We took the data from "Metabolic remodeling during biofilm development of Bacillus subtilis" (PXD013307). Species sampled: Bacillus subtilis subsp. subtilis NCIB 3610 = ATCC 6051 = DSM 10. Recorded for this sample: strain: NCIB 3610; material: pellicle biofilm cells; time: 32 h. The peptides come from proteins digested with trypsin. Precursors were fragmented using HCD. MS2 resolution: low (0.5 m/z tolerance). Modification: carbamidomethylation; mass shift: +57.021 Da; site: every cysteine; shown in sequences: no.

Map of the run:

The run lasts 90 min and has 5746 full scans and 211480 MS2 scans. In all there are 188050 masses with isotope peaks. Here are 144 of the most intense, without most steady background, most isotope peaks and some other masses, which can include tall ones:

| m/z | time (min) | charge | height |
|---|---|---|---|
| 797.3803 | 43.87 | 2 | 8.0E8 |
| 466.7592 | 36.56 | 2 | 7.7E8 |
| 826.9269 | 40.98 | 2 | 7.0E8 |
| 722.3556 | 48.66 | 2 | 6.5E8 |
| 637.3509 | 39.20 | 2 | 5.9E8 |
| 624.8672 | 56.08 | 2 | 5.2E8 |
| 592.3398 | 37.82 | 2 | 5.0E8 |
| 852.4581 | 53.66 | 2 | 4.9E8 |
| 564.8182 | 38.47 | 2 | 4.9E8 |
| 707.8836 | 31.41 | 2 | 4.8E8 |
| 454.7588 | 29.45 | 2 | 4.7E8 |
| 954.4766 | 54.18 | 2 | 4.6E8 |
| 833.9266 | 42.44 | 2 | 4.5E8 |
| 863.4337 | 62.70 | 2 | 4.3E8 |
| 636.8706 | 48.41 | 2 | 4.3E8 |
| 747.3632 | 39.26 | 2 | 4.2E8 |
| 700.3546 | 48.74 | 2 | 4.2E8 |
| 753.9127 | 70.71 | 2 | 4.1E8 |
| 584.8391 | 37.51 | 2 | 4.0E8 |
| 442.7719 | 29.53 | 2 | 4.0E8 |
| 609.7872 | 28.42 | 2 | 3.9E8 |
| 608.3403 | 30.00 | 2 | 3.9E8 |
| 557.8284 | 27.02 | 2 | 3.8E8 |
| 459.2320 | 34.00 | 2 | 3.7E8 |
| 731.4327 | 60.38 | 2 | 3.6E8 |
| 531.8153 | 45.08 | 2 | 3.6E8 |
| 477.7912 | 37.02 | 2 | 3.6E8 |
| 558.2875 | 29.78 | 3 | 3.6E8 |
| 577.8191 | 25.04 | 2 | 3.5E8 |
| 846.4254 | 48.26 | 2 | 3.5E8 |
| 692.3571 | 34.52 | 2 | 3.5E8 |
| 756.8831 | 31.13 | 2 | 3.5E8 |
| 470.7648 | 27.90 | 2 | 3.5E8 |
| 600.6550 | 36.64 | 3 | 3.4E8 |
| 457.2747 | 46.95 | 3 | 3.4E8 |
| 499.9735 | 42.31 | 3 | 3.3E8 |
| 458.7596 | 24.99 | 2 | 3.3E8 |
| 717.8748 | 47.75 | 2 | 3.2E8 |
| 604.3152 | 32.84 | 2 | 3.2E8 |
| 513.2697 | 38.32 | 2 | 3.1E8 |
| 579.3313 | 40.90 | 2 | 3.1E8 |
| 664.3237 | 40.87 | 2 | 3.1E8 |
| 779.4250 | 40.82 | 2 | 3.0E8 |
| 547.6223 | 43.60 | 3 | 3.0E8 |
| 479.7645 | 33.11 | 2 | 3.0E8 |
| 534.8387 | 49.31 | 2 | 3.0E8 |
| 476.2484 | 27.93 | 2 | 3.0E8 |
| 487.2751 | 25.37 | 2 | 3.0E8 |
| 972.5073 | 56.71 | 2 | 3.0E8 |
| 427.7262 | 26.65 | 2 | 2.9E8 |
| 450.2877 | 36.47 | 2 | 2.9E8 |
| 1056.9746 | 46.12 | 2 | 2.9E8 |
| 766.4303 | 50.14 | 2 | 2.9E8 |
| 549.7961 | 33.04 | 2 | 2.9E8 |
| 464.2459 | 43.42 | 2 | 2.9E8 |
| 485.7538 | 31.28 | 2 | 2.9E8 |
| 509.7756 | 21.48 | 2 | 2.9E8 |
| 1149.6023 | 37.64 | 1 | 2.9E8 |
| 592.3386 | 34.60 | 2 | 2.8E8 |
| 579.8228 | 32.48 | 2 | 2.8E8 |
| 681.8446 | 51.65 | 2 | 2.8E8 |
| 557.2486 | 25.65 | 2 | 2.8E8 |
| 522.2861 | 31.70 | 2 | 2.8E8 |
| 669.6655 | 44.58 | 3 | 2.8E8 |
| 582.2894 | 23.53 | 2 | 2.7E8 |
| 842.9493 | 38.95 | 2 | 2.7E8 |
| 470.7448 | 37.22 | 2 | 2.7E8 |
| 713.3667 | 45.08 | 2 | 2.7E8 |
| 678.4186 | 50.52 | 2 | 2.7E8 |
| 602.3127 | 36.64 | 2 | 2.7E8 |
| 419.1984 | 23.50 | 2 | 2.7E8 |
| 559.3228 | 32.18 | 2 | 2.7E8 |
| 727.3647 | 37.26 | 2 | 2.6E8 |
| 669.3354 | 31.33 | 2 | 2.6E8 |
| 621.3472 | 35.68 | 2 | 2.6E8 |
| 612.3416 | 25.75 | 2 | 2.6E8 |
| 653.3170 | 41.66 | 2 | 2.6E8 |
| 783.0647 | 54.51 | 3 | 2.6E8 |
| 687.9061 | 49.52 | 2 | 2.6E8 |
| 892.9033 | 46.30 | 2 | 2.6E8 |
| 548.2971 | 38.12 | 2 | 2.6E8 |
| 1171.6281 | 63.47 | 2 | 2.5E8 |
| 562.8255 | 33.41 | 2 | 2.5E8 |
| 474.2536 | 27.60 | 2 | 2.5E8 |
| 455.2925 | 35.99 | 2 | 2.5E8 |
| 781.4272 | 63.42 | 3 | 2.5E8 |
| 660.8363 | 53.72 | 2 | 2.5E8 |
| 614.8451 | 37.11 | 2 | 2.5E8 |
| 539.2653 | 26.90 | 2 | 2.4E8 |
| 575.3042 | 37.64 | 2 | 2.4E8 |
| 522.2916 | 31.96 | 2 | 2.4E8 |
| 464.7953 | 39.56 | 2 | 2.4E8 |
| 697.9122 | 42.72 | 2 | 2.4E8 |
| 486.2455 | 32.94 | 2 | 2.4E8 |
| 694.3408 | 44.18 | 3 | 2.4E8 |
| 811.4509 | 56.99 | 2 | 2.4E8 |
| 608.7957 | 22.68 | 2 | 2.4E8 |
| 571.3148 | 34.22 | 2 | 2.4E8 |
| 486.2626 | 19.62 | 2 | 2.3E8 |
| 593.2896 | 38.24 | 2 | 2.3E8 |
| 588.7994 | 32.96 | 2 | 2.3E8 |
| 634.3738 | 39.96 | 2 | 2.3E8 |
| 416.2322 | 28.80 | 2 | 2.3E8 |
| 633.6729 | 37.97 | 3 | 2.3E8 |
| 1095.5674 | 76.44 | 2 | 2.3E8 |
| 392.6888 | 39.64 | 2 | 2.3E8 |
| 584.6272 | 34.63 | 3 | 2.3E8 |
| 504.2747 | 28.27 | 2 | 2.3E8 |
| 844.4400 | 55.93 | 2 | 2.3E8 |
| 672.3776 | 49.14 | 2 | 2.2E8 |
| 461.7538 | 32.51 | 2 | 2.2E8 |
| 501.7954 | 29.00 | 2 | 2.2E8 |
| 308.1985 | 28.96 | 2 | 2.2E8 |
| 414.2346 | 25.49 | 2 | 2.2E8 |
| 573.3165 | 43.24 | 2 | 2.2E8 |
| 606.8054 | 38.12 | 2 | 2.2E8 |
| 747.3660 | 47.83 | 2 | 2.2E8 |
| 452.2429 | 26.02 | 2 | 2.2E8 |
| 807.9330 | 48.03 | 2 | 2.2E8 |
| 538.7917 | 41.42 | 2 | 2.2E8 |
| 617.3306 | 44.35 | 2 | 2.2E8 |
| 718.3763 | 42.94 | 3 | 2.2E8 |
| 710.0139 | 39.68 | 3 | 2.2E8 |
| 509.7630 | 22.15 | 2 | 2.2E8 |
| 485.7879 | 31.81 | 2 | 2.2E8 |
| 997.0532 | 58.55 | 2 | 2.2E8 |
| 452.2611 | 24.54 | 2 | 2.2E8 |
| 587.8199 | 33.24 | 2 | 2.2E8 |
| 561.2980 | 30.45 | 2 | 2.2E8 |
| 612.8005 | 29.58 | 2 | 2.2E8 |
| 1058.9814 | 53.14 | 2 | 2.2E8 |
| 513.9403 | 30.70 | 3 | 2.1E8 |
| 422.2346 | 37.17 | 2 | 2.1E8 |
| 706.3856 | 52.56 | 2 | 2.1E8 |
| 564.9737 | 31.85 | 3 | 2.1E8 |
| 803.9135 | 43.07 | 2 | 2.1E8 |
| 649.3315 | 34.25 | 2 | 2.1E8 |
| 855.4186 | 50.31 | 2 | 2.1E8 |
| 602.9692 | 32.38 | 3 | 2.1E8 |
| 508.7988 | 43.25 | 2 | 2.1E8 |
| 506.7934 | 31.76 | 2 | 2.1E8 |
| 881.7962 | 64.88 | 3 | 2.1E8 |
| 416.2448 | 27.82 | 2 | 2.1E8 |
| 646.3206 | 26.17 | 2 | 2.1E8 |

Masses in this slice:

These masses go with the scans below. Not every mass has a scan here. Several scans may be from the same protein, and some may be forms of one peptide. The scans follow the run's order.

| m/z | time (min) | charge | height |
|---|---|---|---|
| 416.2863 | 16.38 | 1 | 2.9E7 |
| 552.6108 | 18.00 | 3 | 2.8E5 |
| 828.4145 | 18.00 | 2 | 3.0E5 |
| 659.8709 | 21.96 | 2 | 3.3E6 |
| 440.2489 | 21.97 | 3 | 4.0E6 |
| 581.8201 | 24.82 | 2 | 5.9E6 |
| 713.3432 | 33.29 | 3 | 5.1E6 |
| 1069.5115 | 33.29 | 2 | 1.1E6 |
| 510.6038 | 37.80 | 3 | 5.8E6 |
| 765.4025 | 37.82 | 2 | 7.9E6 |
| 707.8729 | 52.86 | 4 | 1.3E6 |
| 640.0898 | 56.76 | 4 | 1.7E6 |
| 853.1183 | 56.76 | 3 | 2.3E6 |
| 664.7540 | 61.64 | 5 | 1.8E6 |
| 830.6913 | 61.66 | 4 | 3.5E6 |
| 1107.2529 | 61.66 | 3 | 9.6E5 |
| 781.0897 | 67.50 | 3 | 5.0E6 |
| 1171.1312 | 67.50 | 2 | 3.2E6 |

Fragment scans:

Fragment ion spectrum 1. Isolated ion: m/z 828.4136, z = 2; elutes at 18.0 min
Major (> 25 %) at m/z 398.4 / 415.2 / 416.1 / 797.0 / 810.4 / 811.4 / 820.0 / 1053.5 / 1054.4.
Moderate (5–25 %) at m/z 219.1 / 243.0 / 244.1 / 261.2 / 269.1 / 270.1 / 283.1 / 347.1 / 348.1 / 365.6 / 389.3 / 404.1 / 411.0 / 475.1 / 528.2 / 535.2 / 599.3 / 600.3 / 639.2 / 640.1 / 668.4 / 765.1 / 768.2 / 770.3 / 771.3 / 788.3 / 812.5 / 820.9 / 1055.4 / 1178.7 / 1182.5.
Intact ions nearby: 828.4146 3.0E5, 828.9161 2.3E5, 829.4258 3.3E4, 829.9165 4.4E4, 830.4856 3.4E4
Peak identities:
261.2	y2 +NK
415.2	y4 +PG
528.2	y5 +L
770.3	y8 +GGQ
1053.5	y11 +PGE
219.1	b2 +M(ox)A
347.1	b3 +Q
404.1	b4 +G
475.1	b5 +A
243.0	y2-H2O
244.1	y2-NH3
416.1	y4 13C
Ranked matches: {"M(ox)AQGAKPGEGGQLPGNK": 0.99}

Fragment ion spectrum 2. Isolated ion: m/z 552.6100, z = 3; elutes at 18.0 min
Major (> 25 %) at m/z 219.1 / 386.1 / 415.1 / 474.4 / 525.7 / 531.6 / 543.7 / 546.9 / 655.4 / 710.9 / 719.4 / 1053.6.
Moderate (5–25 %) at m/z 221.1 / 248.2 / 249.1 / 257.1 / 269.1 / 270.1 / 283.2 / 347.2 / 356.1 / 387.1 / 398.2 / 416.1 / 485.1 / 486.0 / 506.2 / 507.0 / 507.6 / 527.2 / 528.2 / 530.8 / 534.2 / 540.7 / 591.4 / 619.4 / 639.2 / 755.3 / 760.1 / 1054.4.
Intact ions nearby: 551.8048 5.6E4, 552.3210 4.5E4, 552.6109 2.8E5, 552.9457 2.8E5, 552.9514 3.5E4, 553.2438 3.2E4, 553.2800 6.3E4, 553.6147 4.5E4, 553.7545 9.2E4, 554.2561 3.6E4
Same neutral mass as scan 1, at another charge and at about the same time. The peaks in common include scan 1's b2, b3, y4, y5 and y11.
Peak identities:
415.1	y4
528.2	y5 +L
1053.6	y11
527.2	y11(2+)
591.4	y12(2+) +K
655.4	y14(2+) +GA
719.4	y15(2+) +Q
219.1	b2 +M(ox)A
347.2	b3 +Q
398.2	y4-NH3
639.2	y6-NH3
386.1	b4-H2O or y8(2+)
755.3	b16(2+) or y16(2+)
546.9	prec-H2O(3+)
416.1	y4 13C
1054.4	y11 13C
Ranked matches: {"M(ox)AQGAKPGEGGQLPGNK": 0.99}

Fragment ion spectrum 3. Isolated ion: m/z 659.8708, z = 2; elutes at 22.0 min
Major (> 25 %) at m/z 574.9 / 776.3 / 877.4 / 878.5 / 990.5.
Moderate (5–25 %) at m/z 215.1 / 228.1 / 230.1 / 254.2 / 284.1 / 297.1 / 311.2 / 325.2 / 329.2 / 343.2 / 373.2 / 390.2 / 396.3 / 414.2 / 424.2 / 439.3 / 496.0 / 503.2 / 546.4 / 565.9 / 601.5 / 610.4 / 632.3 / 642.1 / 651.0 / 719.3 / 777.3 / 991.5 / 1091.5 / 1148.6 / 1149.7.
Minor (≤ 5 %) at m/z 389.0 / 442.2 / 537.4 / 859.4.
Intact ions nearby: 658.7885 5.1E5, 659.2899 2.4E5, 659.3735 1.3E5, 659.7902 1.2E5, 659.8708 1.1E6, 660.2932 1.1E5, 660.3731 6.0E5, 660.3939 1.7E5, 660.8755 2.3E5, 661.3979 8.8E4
Peak identities:
390.2	y3 +SKR
503.2	y4 +I
632.3	y5 +E
719.3	y6 +S
776.3	y7 +G
877.4	y8 +T
439.3	y8(2+)
990.5	y9 +I
496.0	y9(2+)
1091.5	y10 +T
546.4	y10(2+)
1148.6	y11 +G
574.9	y11(2+)
610.4	y12(2+) +A
228.1	b3 +VAG
329.2	b4 +T
442.2	b5 +I
373.2	y3-NH3
859.4	y8-H2O
537.4	y10-H2O(2+)
565.9	y11-H2O(2+)
601.5	y12-H2O(2+)
311.2	b4-H2O
424.2	b5-H2O
414.2	a5
651.0	prec-H2O(2+)
777.3	y7 13C
878.5	y8 13C
991.5	y9 13C
1149.7	y11 13C
Ranked matches: {"VAGTITGSEISKR": 0.99}

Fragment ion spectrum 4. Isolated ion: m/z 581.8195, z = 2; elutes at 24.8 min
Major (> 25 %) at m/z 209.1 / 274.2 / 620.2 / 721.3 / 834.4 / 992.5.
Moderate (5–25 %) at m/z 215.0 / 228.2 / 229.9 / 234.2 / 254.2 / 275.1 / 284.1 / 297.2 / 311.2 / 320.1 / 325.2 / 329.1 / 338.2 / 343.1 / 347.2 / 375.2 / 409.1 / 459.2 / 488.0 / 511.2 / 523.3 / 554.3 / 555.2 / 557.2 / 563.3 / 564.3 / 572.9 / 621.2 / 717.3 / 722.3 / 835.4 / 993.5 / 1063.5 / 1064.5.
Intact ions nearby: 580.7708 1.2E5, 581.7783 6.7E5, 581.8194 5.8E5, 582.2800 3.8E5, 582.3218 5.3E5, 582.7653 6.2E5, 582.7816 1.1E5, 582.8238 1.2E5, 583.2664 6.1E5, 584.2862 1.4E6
Against scan 3, this peptide measures about 156.10 Da lighter. The peaks in common include scan 3's b3 and b4. Shifted by that mass: scan 3's y3 to 234.2 (y2 here), y4 to 347.2 (y3 here), y6 to 563.3 (y5 here), y7 to 620.2 (y6 here), y8 to 721.3 (y7 here).
Peak identities:
234.2	y2 +SK
347.2	y3 +I
563.3	y5 +SE
620.2	y6 +G
721.3	y7 +T
834.4	y8 +I
992.5	y10 +GT
1063.5	y11 +A
228.2	b3 +VAG
329.1	b4 +T
459.2	y4-NH3 or y9-H2O(2+)
572.9	prec-H2O(2+)
621.2	y6 13C
722.3	y7 13C
835.4	y8 13C
993.5	y10 13C
1064.5	y11 13C
Ranked matches: {"VAGTITGSEISK": 0.99}

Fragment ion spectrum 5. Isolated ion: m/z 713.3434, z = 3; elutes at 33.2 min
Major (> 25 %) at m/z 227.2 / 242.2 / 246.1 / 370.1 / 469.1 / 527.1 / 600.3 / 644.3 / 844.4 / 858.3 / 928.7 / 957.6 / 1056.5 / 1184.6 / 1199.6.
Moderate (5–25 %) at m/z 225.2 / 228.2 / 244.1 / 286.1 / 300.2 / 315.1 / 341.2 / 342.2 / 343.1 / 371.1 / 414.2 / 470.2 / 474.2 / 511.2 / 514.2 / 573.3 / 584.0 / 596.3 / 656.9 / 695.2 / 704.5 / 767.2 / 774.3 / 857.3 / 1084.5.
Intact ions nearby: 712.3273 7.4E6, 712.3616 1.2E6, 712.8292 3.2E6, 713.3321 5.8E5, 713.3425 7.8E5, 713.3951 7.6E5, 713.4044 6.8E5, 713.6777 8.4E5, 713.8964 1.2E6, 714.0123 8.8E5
Peak identities:
514.2	y4
857.3	y7 +TQN
1084.5	y10 +GVA
858.3	b7
341.2	a3
Ranked matches: {"ACHLDTCPVGVATQNPELR": 0.90}

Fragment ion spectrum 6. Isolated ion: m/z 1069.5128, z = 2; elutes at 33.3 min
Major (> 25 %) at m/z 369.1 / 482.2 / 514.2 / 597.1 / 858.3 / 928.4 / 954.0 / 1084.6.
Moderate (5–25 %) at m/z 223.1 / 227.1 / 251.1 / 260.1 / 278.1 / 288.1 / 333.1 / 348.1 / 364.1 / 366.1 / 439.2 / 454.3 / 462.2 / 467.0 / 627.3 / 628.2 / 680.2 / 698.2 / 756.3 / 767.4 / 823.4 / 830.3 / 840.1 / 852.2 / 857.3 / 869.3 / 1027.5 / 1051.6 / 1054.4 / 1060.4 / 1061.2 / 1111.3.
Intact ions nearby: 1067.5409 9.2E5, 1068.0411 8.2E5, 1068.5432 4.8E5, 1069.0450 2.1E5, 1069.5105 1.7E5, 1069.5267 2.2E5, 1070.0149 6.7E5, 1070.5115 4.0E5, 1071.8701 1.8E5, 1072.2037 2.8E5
Same neutral mass as scan 5, at another charge and at about the same time. Shared peaks include scan 5's b7, y4, y7 and y10.
Peak identities:
288.1	y2 +LR
514.2	y4 +PE
628.2	y5 +N
756.3	y6 +Q
857.3	y7 +T
928.4	y8 +A
1027.5	y9 +V
1084.6	y10 +G
954.0	y17(2+)
369.1	b3 +ACH
482.2	b4 +L
597.1	b5 +D
698.2	b6 +T
858.3	b7 +C
1054.4	b9 +PV
1111.3	b10 +G
680.2	b6-H2O
840.1	b7-H2O
852.2	b16-H2O(2+)
830.3	a7
1060.4	prec-H2O(2+)
Ranked matches: {"ACHLDTCPVGVATQNPELR": 0.99}

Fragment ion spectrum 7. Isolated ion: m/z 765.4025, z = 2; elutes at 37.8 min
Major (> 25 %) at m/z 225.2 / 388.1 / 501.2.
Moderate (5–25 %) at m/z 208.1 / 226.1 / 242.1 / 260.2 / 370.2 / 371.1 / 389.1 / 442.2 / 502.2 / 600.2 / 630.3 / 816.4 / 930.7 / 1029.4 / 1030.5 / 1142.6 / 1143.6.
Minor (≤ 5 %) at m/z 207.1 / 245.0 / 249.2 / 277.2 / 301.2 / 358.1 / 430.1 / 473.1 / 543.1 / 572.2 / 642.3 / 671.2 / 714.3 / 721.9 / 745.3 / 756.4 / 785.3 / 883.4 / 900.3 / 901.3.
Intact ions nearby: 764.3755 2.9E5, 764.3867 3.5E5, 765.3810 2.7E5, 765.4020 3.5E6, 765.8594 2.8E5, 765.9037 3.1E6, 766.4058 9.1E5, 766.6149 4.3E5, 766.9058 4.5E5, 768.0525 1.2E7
Peak identities:
260.2	y2 +IK
630.3	y5 +ELQ
745.3	y6 +D
816.4	y7 +A
1142.6	y10 +LVN
721.9	y12(2+) +HY
225.2	b2 +SH
600.2	b5 +YLV
714.3	b6 +N
785.3	b7 +A
900.3	b8 +D
242.1	y2-H2O
207.1	b2-H2O
883.4	b8-NH3
473.1	a4
370.2	y3-H2O or b3-H2O
388.1	b3 or y3
501.2	b4 or y4
1029.4	b9 or y9
756.4	prec-H2O(2+)
1143.6	y10 13C
Ranked matches: {"SHYLVNADELQIK": 0.99}

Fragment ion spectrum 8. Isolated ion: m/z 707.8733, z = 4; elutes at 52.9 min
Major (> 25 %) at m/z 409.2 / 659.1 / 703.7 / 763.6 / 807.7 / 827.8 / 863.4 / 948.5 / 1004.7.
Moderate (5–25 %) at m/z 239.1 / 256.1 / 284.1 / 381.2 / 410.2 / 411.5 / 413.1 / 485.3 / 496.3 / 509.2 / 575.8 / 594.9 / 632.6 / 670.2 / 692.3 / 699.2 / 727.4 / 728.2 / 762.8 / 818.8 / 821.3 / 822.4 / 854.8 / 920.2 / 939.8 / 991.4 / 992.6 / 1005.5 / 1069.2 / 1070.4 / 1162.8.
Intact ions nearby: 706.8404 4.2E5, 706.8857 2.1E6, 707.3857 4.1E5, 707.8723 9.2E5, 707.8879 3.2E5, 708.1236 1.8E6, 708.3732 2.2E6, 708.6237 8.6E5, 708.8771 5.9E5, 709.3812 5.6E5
Peak identities:
594.9	y10(2+)
659.1	y11(2+) +Q
727.4	y12(2+) +H
485.3	y12(3+)
762.8	y13(2+) +A
509.2	y13(3+)
827.8	y14(2+) +E
863.4	y15(2+) +A
948.5	y17(2+) +GL
632.6	y17(3+)
1004.7	y18(2+) +L
670.2	y18(3+)
1069.2	y19(2+) +E
807.7	y21(3+) +PW
239.1	b2 +HT
409.2	b4 +GL
692.3	b6 +PW
821.3	b7 +E
411.5	b7(2+)
991.4	b9 +LG
496.3	b9(2+)
381.2	a4
703.7	prec-H2O(4+)
410.2	b4 13C
822.4	b7 13C
Ranked matches: {"HTGLPWELGLAEAHQTLMLNGLRDR": 0.99}

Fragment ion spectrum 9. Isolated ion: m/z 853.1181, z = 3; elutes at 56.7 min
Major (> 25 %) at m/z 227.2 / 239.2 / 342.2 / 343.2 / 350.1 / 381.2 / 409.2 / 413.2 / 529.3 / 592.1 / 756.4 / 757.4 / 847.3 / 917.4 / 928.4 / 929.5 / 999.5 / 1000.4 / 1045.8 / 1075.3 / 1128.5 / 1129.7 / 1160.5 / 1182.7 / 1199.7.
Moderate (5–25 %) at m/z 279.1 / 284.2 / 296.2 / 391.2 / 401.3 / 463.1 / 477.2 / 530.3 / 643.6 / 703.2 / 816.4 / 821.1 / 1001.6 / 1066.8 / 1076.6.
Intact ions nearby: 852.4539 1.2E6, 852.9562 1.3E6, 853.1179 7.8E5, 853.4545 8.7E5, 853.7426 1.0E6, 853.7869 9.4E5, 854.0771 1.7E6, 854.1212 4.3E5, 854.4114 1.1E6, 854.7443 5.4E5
Relative to scan 8, this peptide measures about 271.13 Da lighter. Recurring here: scan 8's b2 and b4. Shifted by that mass, divided by the ion's charge: that scan's y12(2+) to 592.1 (y10(2+) here).
Peak identities:
703.2	y6
816.4	y7 +L
917.4	y8 +T
1045.8	y9 +Q
1182.7	y10 +H
592.1	y10(2+)
1075.3	y19(2+)
1160.5	y21(2+) +GL
239.2	b2 +HT
296.2	b3 +G
409.2	b4 +L
821.1	b15(2+)
928.4	b17(2+) +TL
391.2	b4-H2O
1076.6	a10
847.3	prec-H2O(3+)
Ranked matches: {"HTGLPWELGLAEAHQTLMLNGLR": 0.90}

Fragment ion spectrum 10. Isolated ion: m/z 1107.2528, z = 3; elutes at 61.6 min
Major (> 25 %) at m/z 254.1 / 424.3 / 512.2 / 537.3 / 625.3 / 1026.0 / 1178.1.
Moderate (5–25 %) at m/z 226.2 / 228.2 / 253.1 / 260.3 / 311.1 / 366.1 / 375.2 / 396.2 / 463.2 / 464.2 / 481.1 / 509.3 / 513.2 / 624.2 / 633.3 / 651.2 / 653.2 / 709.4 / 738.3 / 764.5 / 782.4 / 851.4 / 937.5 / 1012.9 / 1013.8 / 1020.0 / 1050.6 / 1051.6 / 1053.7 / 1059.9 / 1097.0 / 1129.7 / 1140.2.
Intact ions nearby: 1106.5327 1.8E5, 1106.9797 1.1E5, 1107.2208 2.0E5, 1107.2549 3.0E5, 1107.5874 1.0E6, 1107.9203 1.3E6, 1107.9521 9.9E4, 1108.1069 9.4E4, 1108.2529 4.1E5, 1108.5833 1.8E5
Peak identities:
260.3	y2 +LK
375.2	y3 +D
512.2	y4 +H
625.3	y5 +I
738.3	y6 +L
937.5	y8 +AQ
1050.6	y9 +L
1026.0	y28(3+)
782.4	b9
1013.8	b20(2+)
481.1	b6-H2O
651.2	b8-H2O
851.4	b10-H2O
513.2	y4 13C
Ranked matches: {"GSTPGVGLISPPPHHDIYSIEDLAQLIHDLK": 0.90}

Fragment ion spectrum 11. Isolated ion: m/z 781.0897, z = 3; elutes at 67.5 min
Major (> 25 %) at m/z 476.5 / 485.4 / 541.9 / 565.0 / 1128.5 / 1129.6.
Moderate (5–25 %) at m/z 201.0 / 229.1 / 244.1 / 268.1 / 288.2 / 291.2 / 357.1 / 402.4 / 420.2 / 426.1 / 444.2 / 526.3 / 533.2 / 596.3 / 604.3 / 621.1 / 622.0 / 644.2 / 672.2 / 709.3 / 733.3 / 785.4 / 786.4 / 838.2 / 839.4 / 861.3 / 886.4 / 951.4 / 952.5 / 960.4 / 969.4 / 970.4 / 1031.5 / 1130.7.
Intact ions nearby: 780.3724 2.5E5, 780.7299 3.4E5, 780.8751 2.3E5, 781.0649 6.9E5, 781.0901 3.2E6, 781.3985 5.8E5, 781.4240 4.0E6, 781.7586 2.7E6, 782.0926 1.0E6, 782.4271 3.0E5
Peak identities:
291.2	y3 +SGK
420.2	y4 +E
533.2	y5 +I
604.3	y6 +A
733.3	y7 +E
861.3	y8 +Q
960.4	y9 +V
1031.5	y10 +A
1128.5	y11 +P
565.0	y11(2+)
229.1	b2 +ID
357.1	b3 +Q
444.2	b4 +S
672.2	b6 +LD
785.4	b7 +I
886.4	b8 +T
426.1	b4-H2O
969.4	b9-H2O
201.0	a2
786.4	b7 13C
Ranked matches: {"IDQSLDITTILPAVQEAIESGK": 0.99}

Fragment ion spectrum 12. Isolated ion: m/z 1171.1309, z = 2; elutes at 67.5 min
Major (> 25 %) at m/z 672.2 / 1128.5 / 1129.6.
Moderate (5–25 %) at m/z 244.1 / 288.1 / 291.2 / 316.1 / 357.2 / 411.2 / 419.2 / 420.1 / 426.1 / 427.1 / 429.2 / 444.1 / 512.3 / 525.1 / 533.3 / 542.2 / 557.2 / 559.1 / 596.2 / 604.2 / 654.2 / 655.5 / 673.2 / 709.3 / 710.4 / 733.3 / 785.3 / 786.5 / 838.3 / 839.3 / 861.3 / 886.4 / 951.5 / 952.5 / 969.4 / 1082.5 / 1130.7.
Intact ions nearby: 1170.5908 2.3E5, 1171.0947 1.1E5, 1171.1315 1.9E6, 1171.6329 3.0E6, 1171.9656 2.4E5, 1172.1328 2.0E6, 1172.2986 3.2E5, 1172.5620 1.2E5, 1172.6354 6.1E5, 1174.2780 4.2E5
The same neutral mass as scan 11, in a different charge state and at about the same time. Shared peaks include that scan's b8, y3, y4, y5, y6, y7, y8 and y11.
Peak identities:
291.2	y3 +SGK
420.1	y4 +E
533.3	y5 +I
604.2	y6 +A
733.3	y7 +E
861.3	y8 +Q
1128.5	y11 +PAV
357.2	b3 +IDQ
444.1	b4 +S
557.2	b5 +L
672.2	b6 +D
785.3	b7 +I
886.4	b8 +T
426.1	b4-H2O
654.2	b6-H2O
969.4	b9-H2O
1082.5	b10-H2O
673.2	b6 13C
786.5	b7 13C
Ranked matches: {"IDQSLDITTILPAVQEAIESGK": 0.99}

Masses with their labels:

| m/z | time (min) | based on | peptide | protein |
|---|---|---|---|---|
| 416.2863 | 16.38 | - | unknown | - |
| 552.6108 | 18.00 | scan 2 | M(ox)AQGAKPGEGGQLPGNK | gltA |
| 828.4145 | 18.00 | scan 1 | M(ox)AQGAKPGEGGQLPGNK | gltA |
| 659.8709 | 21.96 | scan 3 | VAGTITGSEISKR | gltA |
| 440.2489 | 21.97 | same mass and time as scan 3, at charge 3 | VAGTITGSEISKR | gltA |
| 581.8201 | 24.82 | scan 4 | VAGTITGSEISK | gltA |
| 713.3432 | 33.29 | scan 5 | ACHLDTCPVGVATQNPELR | gltA |
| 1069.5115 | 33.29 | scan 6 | ACHLDTCPVGVATQNPELR | gltA |
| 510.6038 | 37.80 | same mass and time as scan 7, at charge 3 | SHYLVNADELQIK | gltA |
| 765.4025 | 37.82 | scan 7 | SHYLVNADELQIK | gltA |
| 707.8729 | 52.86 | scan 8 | HTGLPWELGLAEAHQTLMLNGLRDR | gltA |
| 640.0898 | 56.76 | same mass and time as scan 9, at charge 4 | HTGLPWELGLAEAHQTLMLNGLR | gltA |
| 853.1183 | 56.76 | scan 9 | HTGLPWELGLAEAHQTLMLNGLR | gltA |
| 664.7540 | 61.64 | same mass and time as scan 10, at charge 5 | GSTPGVGLISPPPHHDIYSIEDLAQLIHDLK | gltA |
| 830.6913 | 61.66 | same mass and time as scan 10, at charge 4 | GSTPGVGLISPPPHHDIYSIEDLAQLIHDLK | gltA |
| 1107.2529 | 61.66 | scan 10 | GSTPGVGLISPPPHHDIYSIEDLAQLIHDLK | gltA |
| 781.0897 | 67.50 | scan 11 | IDQSLDITTILPAVQEAIESGK | gltA |
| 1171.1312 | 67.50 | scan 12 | IDQSLDITTILPAVQEAIESGK | gltA |

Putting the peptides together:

- Scans 1, 2, 3, 4, 5, 6, 7, 8, 9, 10, 11 and 12: 9 peptides of Glutamate synthase [NADPH] large chain (gltA, P39812). These scans cover residues 930-959, 969-999, 1051-1075, 1118-1136, 1217-1238 and 1252-1264 of its 1520 residues.